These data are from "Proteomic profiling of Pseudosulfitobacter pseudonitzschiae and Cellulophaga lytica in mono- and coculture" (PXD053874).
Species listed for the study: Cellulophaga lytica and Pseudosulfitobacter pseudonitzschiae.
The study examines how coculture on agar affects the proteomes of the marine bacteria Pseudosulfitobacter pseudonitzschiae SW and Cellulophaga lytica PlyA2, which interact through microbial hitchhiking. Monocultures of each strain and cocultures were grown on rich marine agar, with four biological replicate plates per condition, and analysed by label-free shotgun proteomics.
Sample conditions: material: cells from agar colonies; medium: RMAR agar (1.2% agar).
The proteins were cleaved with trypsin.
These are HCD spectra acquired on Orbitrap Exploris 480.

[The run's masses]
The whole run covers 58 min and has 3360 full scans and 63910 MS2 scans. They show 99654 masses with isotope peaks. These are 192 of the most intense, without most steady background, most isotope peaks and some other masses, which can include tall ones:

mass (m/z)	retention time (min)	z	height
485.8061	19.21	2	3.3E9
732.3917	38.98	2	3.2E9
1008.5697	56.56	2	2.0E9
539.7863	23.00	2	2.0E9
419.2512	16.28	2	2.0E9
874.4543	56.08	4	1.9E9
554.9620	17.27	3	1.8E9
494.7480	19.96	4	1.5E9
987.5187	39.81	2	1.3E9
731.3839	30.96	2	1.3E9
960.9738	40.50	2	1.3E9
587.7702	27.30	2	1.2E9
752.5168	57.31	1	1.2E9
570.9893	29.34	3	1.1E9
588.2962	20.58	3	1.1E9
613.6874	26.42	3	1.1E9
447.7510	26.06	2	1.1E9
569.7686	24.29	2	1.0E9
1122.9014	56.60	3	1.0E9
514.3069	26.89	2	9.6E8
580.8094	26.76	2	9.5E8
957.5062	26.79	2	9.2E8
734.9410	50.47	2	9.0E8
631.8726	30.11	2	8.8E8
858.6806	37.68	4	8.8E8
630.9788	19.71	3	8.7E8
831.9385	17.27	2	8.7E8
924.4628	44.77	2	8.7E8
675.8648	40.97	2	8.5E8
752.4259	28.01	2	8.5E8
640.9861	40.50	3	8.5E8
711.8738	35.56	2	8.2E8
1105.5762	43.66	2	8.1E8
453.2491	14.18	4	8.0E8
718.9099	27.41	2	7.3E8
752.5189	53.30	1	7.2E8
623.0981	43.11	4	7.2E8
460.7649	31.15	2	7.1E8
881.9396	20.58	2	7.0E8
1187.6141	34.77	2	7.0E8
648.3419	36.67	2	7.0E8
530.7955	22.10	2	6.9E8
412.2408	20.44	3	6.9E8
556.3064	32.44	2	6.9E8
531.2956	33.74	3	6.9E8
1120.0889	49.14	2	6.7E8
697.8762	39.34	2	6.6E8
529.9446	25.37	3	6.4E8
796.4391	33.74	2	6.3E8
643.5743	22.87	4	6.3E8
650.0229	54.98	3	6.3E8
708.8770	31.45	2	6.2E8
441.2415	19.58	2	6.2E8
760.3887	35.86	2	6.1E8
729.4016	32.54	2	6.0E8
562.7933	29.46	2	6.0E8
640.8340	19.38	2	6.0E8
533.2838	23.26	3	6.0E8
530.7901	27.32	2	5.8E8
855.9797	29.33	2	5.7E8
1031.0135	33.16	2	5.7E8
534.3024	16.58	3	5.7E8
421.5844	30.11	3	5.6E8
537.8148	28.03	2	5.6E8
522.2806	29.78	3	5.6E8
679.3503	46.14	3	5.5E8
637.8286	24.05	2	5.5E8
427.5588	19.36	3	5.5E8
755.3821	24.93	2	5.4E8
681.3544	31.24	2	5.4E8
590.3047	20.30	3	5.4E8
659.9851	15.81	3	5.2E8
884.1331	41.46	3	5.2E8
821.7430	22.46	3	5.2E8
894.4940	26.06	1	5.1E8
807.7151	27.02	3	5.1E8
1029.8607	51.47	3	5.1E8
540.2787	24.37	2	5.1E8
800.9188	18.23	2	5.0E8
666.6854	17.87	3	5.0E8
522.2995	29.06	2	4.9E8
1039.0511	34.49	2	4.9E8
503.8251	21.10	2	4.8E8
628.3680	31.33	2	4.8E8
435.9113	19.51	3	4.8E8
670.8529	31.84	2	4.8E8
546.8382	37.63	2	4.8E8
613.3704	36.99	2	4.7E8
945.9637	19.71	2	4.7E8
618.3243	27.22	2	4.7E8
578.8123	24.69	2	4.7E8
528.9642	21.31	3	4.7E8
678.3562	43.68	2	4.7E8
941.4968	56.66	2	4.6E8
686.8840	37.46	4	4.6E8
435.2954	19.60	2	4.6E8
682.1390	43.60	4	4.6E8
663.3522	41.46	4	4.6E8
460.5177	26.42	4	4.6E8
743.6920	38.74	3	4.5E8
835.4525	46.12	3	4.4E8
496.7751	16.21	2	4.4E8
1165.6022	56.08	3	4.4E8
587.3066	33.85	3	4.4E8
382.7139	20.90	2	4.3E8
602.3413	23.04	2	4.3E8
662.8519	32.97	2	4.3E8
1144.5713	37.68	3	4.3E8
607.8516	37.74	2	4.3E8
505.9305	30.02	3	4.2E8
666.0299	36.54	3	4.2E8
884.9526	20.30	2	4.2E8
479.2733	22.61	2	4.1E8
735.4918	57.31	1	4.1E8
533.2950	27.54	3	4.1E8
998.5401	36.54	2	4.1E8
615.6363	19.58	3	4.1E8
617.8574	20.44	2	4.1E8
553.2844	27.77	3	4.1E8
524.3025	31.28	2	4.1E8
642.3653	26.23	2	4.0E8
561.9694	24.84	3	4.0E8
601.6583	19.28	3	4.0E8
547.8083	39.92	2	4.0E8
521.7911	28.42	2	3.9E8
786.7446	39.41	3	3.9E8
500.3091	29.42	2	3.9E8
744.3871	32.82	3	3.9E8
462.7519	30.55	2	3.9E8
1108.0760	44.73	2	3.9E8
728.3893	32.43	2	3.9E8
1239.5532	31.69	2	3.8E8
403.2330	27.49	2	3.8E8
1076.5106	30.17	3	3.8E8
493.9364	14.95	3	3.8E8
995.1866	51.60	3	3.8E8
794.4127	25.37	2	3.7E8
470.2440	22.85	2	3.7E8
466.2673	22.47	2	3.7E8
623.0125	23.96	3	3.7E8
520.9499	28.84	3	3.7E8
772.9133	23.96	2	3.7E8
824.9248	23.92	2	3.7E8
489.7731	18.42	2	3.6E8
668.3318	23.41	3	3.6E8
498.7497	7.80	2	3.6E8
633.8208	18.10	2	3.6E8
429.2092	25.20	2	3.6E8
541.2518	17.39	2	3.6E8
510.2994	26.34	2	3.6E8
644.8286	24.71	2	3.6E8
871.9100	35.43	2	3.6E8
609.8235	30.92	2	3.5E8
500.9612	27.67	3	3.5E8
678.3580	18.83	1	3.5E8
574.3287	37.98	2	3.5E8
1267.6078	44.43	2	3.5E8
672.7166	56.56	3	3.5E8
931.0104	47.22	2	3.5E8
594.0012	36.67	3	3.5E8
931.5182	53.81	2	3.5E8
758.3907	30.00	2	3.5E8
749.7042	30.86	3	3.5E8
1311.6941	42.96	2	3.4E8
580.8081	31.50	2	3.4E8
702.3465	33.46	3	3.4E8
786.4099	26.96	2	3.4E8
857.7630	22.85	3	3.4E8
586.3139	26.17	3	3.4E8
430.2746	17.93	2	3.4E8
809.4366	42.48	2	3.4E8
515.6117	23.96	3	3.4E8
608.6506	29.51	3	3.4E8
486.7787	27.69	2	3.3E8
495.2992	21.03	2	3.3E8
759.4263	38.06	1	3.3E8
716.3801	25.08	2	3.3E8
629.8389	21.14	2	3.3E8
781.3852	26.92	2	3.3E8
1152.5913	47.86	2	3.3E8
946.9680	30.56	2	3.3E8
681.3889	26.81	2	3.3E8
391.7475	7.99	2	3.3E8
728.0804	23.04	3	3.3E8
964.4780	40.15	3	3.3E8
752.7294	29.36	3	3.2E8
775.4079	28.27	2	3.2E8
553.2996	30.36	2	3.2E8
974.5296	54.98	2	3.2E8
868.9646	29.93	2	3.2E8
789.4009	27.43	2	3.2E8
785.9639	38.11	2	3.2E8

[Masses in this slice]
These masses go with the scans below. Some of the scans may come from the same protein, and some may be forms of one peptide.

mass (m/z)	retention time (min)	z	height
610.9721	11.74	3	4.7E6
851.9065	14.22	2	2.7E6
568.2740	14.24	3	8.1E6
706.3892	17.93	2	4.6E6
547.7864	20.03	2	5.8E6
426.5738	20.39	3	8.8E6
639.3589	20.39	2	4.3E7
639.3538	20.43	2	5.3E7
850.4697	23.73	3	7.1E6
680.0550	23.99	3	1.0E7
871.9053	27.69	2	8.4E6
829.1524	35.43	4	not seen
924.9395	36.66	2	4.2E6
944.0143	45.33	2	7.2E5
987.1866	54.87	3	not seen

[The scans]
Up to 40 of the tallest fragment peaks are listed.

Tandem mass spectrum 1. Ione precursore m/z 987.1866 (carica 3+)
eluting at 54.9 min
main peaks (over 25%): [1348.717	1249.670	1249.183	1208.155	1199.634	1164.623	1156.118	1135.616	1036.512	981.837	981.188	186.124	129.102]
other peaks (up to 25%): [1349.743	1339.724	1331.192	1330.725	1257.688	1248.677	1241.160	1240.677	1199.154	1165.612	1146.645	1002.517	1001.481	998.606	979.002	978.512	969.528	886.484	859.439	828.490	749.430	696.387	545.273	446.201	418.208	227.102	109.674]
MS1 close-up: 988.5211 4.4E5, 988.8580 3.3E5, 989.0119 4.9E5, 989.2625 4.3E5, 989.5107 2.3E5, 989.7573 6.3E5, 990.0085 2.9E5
Identified fragments: -
First choice: no confident match

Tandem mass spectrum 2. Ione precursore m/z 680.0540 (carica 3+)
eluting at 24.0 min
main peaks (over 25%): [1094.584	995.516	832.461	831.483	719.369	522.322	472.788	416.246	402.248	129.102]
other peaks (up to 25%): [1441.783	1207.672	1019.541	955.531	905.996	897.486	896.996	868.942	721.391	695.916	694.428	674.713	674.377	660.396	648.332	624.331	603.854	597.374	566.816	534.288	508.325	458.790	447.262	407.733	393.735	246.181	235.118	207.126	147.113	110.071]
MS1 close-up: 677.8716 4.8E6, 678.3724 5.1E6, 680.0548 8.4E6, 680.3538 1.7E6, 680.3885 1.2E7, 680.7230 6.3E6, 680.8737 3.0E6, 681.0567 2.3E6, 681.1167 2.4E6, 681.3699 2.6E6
Identified fragments:
m/z 110.071: H immonium
m/z 129.102: y1-H2O
m/z 147.113: y1
m/z 207.126: PH-CO internal
m/z 235.118: PH internal
m/z 246.181: y2
m/z 407.733: b7-NH3²⁺
m/z 416.246: b7²⁺
m/z 447.262: VYLA internal
m/z 472.788: b8²⁺
m/z 522.322: b9²⁺
m/z 534.288: y5
m/z 597.374: b5
m/z 603.854: b10²⁺
m/z 648.332: y6
m/z 660.396: b11²⁺
m/z 674.377: p-NH3³⁺
m/z 674.713: p-NH3³⁺ isotope
m/z 694.428: b6
m/z 695.916: b12²⁺
m/z 719.369: y7
m/z 721.391: y13²⁺
m/z 831.483: b7
m/z 832.461: y8
m/z 896.996: b16²⁺
m/z 897.486: y16-NH3²⁺
m/z 905.996: y16²⁺
m/z 955.531: y17²⁺
m/z 995.516: y9
m/z 1094.584: y10
m/z 1207.672: y11
m/z 1441.783: y13
First choice: KVQLQPHIVYLANSSNVK
Estimated confidence: firm, 99%
Protein: DUF2797 domain-containing protein (Celly_1933, F0RD55)

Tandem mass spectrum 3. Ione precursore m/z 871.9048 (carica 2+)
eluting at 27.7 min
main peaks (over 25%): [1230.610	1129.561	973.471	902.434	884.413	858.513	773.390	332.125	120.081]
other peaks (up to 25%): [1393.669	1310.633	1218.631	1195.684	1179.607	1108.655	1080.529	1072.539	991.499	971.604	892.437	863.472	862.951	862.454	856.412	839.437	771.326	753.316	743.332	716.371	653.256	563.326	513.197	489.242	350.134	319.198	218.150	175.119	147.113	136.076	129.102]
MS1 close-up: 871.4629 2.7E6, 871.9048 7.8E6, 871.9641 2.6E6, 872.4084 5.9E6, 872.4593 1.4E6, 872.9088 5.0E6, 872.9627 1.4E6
Identified fragments:
m/z 120.081: F immonium
m/z 136.076: Y immonium
m/z 175.119: y1
m/z 332.125: b3-H2O
m/z 350.134: b3
m/z 489.242: y4
m/z 513.197: b4
m/z 653.256: b6-H2O
m/z 716.371: y6
m/z 773.390: y7
m/z 902.434: y8
m/z 973.471: y9
m/z 1072.539: y10
m/z 1129.561: y11
m/z 1230.610: y12
m/z 1393.669: y13
First choice: DSFYTGVAEGNINAER
Estimated confidence: firm, 99%
Protein: Metal dependent phosphohydrolase (Celly_2970, F0RCQ5)

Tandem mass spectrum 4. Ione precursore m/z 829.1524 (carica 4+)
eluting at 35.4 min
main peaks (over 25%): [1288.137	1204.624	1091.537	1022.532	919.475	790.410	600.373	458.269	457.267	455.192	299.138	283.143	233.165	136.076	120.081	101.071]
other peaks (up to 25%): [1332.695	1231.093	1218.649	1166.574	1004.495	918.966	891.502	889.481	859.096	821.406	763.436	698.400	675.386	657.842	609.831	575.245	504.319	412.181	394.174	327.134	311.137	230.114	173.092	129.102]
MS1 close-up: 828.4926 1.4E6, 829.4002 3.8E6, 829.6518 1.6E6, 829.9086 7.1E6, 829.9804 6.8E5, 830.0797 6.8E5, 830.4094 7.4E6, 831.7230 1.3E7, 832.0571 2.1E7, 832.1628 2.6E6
Identified fragments:
m/z 101.071: Q immonium
m/z 120.081: F immonium
m/z 129.102: y1-H2O
m/z 136.076: Y immonium
m/z 173.092: a2
m/z 412.181: b4-H2O
m/z 575.245: b5-H2O
m/z 600.373: y5
m/z 609.831: y10²⁺
m/z 763.436: y6
m/z 891.502: y7
m/z 1022.532: y8
m/z 1166.574: y19²⁺
m/z 1218.649: y10
m/z 1231.093: y20²⁺
First choice: EATQYFIEDNQETHLEFPVMQYPEKVK
Estimated confidence: good, 90%
Protein: DUF2797 domain-containing protein (Celly_1933, F0RD55)

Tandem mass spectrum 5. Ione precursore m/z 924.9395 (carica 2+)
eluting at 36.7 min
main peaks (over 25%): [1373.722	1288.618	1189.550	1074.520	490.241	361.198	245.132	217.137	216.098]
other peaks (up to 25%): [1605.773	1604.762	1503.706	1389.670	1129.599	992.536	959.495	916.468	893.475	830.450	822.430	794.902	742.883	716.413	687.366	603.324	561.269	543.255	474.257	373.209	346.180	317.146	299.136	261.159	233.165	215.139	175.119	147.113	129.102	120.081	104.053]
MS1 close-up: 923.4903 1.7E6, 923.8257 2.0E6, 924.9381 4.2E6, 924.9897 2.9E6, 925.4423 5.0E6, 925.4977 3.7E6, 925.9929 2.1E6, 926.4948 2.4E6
Identified fragments:
m/z 104.053: M immonium
m/z 175.119: y1
m/z 215.139: LT internal
m/z 216.098: TN internal
m/z 217.137: a2
m/z 245.132: b2
m/z 299.136: TNT-H2O internal
m/z 317.146: TNT internal
m/z 346.180: b3
m/z 361.198: y2
m/z 490.241: y3
m/z 543.255: b5-H2O
m/z 561.269: b5
m/z 603.324: y4
m/z 716.413: y5
m/z 830.450: y6
m/z 959.495: y7
m/z 1074.520: y8
m/z 1189.550: y9
m/z 1288.618: y10
m/z 1389.670: y11
m/z 1503.706: y12
m/z 1604.762: y13
m/z 1605.773: y13 isotope
First choice: MLTNTVDDENLIEWR
Estimated confidence: good, 90%
Protein: DUF2797 domain-containing protein (Celly_1933, F0RD55)
Probably mixed in: FLSQPFHVAEQFTGLK/2 at m/z 924.99, with y1 147.113, b2 261.159, y7 822.430, y8 893.475, y9 992.536, y10 1129.599, y12 1373.722

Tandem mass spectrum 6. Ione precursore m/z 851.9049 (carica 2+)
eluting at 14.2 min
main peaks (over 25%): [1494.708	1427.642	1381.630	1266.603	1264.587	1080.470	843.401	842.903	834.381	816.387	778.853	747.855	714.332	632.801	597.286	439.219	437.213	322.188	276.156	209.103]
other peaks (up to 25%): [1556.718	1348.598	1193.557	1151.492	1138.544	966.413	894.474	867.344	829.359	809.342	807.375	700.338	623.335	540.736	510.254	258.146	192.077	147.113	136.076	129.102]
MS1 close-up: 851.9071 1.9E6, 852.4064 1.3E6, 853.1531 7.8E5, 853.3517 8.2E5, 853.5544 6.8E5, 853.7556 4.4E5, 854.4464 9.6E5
Identified fragments:
m/z 129.102: y1-H2O
m/z 136.076: Y immonium
m/z 147.113: y1
m/z 209.103: b2
m/z 258.146: y2-H2O
m/z 276.156: y2
m/z 322.188: b3
m/z 437.213: b4
m/z 439.219: y3
m/z 510.254: y4
m/z 540.736: b9²⁺
m/z 597.286: b10²⁺
m/z 623.335: y5
m/z 632.801: b11²⁺
m/z 714.332: b12²⁺
m/z 747.855: y12²⁺
m/z 778.853: b13²⁺
m/z 807.375: y13-H2O²⁺
m/z 809.342: b7
m/z 816.387: y13²⁺
m/z 842.903: p-H2O²⁺
m/z 843.401: p-NH3²⁺
m/z 894.474: y7
m/z 1080.470: b9
m/z 1138.544: y9
m/z 1193.557: b10
m/z 1264.587: b11
m/z 1266.603: y10
m/z 1381.630: y11
m/z 1427.642: b12
m/z 1494.708: y12
m/z 1556.718: b13
First choice: AHLDQEDRDLAYEK
Estimated confidence: firm, 99%
Protein: DUF2797 domain-containing protein (Celly_1933, F0RD55)

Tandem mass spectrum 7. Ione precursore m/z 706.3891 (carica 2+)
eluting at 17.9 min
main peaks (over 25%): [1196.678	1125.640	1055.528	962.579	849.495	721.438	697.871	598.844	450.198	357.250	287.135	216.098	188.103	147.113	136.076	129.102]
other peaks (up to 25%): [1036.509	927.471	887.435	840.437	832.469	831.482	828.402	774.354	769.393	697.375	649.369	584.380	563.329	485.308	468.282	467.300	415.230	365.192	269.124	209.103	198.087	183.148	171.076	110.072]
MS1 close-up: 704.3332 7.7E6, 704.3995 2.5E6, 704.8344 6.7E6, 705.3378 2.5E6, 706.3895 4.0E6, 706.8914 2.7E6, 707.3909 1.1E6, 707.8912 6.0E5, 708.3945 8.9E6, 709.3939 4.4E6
Identified fragments:
m/z 110.072: H immonium
m/z 129.102: y1-H2O
m/z 136.076: Y immonium
m/z 147.113: y1
m/z 188.103: a2
m/z 198.087: b2-H2O
m/z 216.098: b2
m/z 269.124: b3-H2O
m/z 287.135: b3
m/z 357.250: y3
m/z 365.192: QHV internal
m/z 450.198: b4
m/z 467.300: y4-H2O
m/z 468.282: y4-NH3
m/z 485.308: y4
m/z 563.329: y9²⁺
m/z 584.380: y5
m/z 598.844: y10²⁺
m/z 649.369: y11²⁺
m/z 697.871: p-NH3²⁺
m/z 721.438: y6
m/z 828.402: b7
m/z 832.469: y7-NH3
m/z 849.495: y7
m/z 927.471: b8
m/z 962.579: y8
m/z 1055.528: b9
m/z 1125.640: y9
m/z 1196.678: y10
First choice: NTAYIQHVQPIK
Estimated confidence: firm, 99%
Protein: Metal dependent phosphohydrolase (Celly_2970, F0RCQ5)

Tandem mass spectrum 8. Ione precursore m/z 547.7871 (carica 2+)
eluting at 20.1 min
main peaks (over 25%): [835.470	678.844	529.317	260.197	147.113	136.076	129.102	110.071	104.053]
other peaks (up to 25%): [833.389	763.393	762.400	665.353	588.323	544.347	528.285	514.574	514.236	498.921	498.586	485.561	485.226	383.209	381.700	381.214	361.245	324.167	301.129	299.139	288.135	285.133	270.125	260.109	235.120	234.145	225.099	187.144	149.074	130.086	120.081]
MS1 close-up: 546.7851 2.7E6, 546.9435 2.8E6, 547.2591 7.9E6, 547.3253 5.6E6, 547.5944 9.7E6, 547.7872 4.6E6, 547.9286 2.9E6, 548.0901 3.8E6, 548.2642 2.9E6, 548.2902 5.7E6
Identified fragments:
m/z 104.053: M immonium
m/z 129.102: y1-H2O
m/z 130.086: y1-NH3
m/z 136.076: Y immonium
m/z 147.113: y1
m/z 260.109: b2
m/z 544.347: y5
m/z 835.470: y7
First choice: MQYQGVLQK
Estimated confidence: good, 90%
Protein: DUF2797 domain-containing protein (Celly_1933, F0RD55)

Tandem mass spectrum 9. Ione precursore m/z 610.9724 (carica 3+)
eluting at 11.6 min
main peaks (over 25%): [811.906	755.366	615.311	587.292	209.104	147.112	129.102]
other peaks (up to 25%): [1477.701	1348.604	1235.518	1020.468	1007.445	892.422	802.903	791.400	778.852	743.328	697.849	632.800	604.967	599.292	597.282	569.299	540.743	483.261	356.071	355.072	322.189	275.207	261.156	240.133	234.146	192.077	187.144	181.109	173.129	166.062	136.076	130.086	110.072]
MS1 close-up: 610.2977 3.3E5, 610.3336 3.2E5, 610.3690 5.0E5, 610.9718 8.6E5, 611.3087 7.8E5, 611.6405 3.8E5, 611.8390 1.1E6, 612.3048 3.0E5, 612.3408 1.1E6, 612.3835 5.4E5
Against scan 6, the neutral mass is about 128.10 Da heavier. Shared peaks include scan 6's b2, b3, b9²⁺, b10²⁺, b11²⁺, b13²⁺ and y1. Shifted by that mass, divided by the ion's charge: that scan's y12²⁺ to 811.906 (y13²⁺ here).
Identified fragments:
m/z 110.072: H immonium
m/z 129.102: y1-H2O
m/z 130.086: y1-NH3
m/z 136.076: Y immonium
m/z 147.112: y1
m/z 181.109: a2
m/z 209.104: b2
m/z 275.207: y2
m/z 322.189: b3
m/z 540.743: b9²⁺
m/z 569.299: y9²⁺
m/z 587.292: y14³⁺
m/z 597.282: b10²⁺
m/z 604.967: p-H2O³⁺
m/z 632.800: b11²⁺
m/z 697.849: y11²⁺
m/z 755.366: y12²⁺
m/z 778.852: b13²⁺
m/z 802.903: y13-H2O²⁺
m/z 811.906: y13²⁺
First choice: AHLDQEDRDLAYEKK
Estimated confidence: firm, 99%
Protein: DUF2797 domain-containing protein (Celly_1933, F0RD55)

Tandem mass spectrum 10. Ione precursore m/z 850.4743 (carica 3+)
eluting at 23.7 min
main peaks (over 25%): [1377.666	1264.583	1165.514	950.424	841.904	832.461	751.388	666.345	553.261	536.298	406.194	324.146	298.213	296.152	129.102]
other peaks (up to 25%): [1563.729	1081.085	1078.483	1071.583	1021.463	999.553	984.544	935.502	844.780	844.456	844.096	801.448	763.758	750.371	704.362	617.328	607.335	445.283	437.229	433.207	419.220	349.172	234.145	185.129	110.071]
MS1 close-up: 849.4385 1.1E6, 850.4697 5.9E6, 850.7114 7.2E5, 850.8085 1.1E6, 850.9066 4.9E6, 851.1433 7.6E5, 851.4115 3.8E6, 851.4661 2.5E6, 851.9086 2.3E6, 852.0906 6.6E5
Identified fragments: -
First choice: no peptide assigned
Some peaks fit a peptide that may have been co-isolated: HWLVSGAPNYNEEGK/2 at m/z 850.91, with b2 324.146, b3 437.229, b4 536.298, b7 751.388, y8 950.424, y9 1021.463, y10 1078.483, y11 1165.514, y12 1264.583, y13 1377.666

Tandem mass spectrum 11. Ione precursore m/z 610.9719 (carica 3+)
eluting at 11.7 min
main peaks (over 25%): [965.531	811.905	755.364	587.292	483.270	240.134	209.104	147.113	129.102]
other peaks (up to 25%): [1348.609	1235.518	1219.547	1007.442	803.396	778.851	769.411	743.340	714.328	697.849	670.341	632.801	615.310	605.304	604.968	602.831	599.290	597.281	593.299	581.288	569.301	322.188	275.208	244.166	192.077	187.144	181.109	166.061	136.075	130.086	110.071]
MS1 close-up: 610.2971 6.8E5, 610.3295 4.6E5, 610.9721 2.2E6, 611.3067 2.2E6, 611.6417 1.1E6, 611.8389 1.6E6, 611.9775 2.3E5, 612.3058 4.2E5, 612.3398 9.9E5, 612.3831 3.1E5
The same precursor as scan 9 and at about the same time. Recurring here: that scan's b13²⁺, y1, y2, y9²⁺, y11²⁺, y12²⁺, y13²⁺ and y14³⁺.
Identified fragments:
m/z 110.071: H immonium
m/z 129.102: y1-H2O
m/z 130.086: y1-NH3
m/z 136.075: Y immonium
m/z 147.113: y1
m/z 181.109: a2
m/z 209.104: b2
m/z 275.208: y2
m/z 322.188: b3
m/z 569.301: y9²⁺
m/z 587.292: y14³⁺
m/z 597.281: b10²⁺
m/z 604.968: p-H2O³⁺
m/z 605.304: p-H2O³⁺ isotope
m/z 632.801: b11²⁺
m/z 697.849: y11²⁺
m/z 714.328: b12²⁺
m/z 755.364: y12²⁺
m/z 778.851: b13²⁺
m/z 803.396: y13-NH3²⁺
m/z 811.905: y13²⁺
First choice: AHLDQEDRDLAYEKK
Estimated confidence: firm, 99%
Protein: DUF2797 domain-containing protein (Celly_1933, F0RD55)

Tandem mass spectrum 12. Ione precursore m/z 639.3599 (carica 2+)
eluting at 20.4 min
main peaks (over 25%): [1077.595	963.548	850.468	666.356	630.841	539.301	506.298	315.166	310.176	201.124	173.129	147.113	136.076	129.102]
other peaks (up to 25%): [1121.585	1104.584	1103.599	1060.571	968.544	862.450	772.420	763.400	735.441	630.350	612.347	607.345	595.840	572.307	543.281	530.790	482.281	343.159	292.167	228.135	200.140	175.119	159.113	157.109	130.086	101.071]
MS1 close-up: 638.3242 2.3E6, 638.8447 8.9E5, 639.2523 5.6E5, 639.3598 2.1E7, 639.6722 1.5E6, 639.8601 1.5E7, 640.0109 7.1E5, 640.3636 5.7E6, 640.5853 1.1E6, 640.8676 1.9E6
Identified fragments:
m/z 129.102: y1-H2O
m/z 130.086: y1-NH3
m/z 136.076: Y immonium
m/z 147.113: y1
m/z 173.129: a2
m/z 200.140: LN-CO internal
m/z 201.124: b2
m/z 228.135: LN internal
m/z 292.167: y2-H2O
m/z 310.176: y2
m/z 315.166: b3
m/z 343.159: NLD internal
m/z 482.281: y8²⁺
m/z 506.298: y4
m/z 530.790: y9-NH3²⁺
m/z 539.301: y9²⁺
m/z 543.281: b5
m/z 595.840: y10²⁺
m/z 607.345: y5
m/z 630.350: p-H2O²⁺
m/z 630.841: p-NH3²⁺
m/z 735.441: y6
m/z 772.420: b7
m/z 850.468: y7
m/z 963.548: y8
m/z 968.544: b9
m/z 1060.571: y9-NH3
m/z 1077.595: y9
First choice: SLNLDKTPVYK
Estimated confidence: firm, 99%
Protein: DUF2797 domain-containing protein (Celly_1933, F0RD55)

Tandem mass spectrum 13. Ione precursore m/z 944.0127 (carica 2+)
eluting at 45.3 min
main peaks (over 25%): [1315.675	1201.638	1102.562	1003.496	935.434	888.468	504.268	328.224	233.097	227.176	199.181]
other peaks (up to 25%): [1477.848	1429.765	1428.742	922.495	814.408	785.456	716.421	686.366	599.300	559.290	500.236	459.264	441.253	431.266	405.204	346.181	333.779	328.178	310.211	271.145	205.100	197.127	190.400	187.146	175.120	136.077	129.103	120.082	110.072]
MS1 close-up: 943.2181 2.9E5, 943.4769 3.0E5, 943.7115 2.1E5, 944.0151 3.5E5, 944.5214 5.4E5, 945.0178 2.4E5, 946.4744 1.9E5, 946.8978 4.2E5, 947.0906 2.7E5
Identified fragments:
m/z 129.103: y1-H2O
m/z 199.181: a2
m/z 205.100: TM-CO internal
m/z 227.176: b2
m/z 233.097: TM internal
m/z 310.211: b3-H2O
m/z 328.224: b3
m/z 346.181: ITM internal
m/z 405.204: y3
m/z 431.266: a4
m/z 441.253: b4-H2O
m/z 459.264: b4
m/z 504.268: y4
m/z 716.421: y6
m/z 785.456: b7
m/z 888.468: y8
m/z 1003.496: y9
m/z 1102.562: y10
m/z 1201.638: y11
m/z 1315.675: y12
First choice: LITMLNVVDGDLVVEEK
Estimated confidence: firm, 99%
Protein: Metal dependent phosphohydrolase (Celly_2970, F0RCQ5)

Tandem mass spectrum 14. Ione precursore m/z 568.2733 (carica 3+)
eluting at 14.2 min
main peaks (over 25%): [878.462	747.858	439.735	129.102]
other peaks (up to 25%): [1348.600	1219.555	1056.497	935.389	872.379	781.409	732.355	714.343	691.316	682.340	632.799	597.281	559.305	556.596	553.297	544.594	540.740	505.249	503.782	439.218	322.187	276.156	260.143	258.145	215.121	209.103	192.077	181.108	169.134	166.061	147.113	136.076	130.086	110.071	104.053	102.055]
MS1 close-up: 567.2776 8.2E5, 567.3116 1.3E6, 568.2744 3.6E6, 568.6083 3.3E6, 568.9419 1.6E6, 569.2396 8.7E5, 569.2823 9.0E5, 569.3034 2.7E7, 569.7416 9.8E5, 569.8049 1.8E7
The same neutral mass as scan 6, in a different charge state and at about the same time. Shared peaks include that scan's b3, b9²⁺, b10²⁺, b11²⁺, y1, y2, y3 and y12²⁺.
Identified fragments:
m/z 102.055: E immonium
m/z 110.071: H immonium
m/z 129.102: y1-H2O
m/z 130.086: y1-NH3
m/z 136.076: Y immonium
m/z 147.113: y1
m/z 181.108: a2
m/z 209.103: b2
m/z 258.145: y2-H2O
m/z 276.156: y2
m/z 322.187: b3
m/z 439.218: y3
m/z 505.249: y8²⁺
m/z 540.740: b9²⁺
m/z 544.594: y13³⁺
m/z 597.281: b10²⁺
m/z 632.799: b11²⁺
m/z 691.316: y11²⁺
m/z 747.858: y12²⁺
First choice: AHLDQEDRDLAYEK
Estimated confidence: firm, 99%
Protein: DUF2797 domain-containing protein (Celly_1933, F0RD55)

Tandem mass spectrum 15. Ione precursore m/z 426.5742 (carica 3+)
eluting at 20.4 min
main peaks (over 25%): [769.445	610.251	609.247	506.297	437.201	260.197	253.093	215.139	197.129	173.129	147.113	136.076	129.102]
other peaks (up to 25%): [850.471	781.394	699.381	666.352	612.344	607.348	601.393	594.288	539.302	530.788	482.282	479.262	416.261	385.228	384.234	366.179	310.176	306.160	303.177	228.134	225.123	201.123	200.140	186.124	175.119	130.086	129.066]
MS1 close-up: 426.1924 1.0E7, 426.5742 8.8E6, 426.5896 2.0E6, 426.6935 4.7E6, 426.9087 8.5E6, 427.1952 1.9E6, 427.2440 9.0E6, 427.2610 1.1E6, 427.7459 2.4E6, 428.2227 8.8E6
The same neutral mass as scan 12, in a different charge state and at about the same time. Recurring here: that scan's b2, y1, y2, y4, y5, y7, y8²⁺ and y9²⁺.
Identified fragments:
m/z 129.102: y1-H2O
m/z 130.086: y1-NH3
m/z 136.076: Y immonium
m/z 147.113: y1
m/z 173.129: a2
m/z 201.123: b2
m/z 310.176: y2
m/z 482.282: y8²⁺
m/z 506.297: y4
m/z 530.788: y9-NH3²⁺
m/z 539.302: y9²⁺
m/z 607.348: y5
m/z 850.471: y7
First choice: SLNLDKTPVYK
Estimated confidence: firm, 99%
Protein: DUF2797 domain-containing protein (Celly_1933, F0RD55)
Probably mixed in: DHILDLK/2 at m/z 427.24, with b2 253.093, y2 260.197, b3 366.179, b4 479.262, b5 594.288, y5 601.393

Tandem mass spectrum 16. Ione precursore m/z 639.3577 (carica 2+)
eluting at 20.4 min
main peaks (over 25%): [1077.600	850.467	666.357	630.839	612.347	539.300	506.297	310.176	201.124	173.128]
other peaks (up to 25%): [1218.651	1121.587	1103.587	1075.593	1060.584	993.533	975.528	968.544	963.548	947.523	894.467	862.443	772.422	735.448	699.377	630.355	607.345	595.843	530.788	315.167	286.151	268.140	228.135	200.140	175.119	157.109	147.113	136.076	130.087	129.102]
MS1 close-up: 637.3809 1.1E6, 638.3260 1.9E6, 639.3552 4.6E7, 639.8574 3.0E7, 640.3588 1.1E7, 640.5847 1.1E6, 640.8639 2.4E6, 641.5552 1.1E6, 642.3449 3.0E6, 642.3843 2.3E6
The same neutral mass as scan 15, in a different charge state and at about the same time. Recurring here: scan 15's b2, y1, y2, y4, y5, y7 and y9²⁺.
Identified fragments:
m/z 129.102: y1-H2O
m/z 130.087: y1-NH3
m/z 136.076: Y immonium
m/z 147.113: y1
m/z 173.128: a2
m/z 200.140: LN-CO internal
m/z 201.124: b2
m/z 228.135: LN internal
m/z 310.176: y2
m/z 315.167: b3
m/z 506.297: y4
m/z 530.788: y9-NH3²⁺
m/z 539.300: y9²⁺
m/z 595.843: y10²⁺
m/z 607.345: y5
m/z 630.355: p-H2O²⁺
m/z 630.839: p-NH3²⁺
m/z 735.448: y6
m/z 772.422: b7
m/z 850.467: y7
m/z 963.548: y8
m/z 968.544: b9
m/z 1077.600: y9
First choice: SLNLDKTPVYK
Estimated confidence: firm, 99%
Protein: DUF2797 domain-containing protein (Celly_1933, F0RD55)

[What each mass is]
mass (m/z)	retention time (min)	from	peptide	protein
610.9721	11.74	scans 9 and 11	AHLDQEDRDLAYEKK	DUF2797 domain-containing protein (F0RD55)
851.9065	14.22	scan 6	AHLDQEDRDLAYEK	DUF2797 domain-containing protein (F0RD55)
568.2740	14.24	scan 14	AHLDQEDRDLAYEK	DUF2797 domain-containing protein (F0RD55)
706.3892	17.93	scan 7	NTAYIQHVQPIK	Metal dependent phosphohydrolase (F0RCQ5)
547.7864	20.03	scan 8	MQYQGVLQK	DUF2797 domain-containing protein (F0RD55)
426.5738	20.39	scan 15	SLNLDKTPVYK	DUF2797 domain-containing protein (F0RD55)
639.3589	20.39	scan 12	SLNLDKTPVYK	DUF2797 domain-containing protein (F0RD55)
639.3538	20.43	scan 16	SLNLDKTPVYK	DUF2797 domain-containing protein (F0RD55)
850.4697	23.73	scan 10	not assigned	-
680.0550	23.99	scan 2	KVQLQPHIVYLANSSNVK	DUF2797 domain-containing protein (F0RD55)
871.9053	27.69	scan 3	DSFYTGVAEGNINAER	Metal dependent phosphohydrolase (F0RCQ5)
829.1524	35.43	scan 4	EATQYFIEDNQETHLEFPVMQYPEKVK	DUF2797 domain-containing protein (F0RD55)
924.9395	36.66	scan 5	MLTNTVDDENLIEWR	DUF2797 domain-containing protein (F0RD55)
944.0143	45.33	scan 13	LITMLNVVDGDLVVEEK	Metal dependent phosphohydrolase (F0RCQ5)
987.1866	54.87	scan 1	not assigned	-

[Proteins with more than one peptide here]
- Scans 2, 4, 5, 6, 8, 9, 11, 12, 14, 15 and 16: 7 peptides of DUF2797 domain-containing protein (Celly_1933, F0RD55). These scans cover residues 1-9, 85-116, 169-183 and 193-230 of its 264 residues.
- Scans 3, 7 and 13: 3 peptides of Metal dependent phosphohydrolase (Celly_2970, F0RCQ5). These scans cover residues 172-204 and 359-370 of its 408 residues.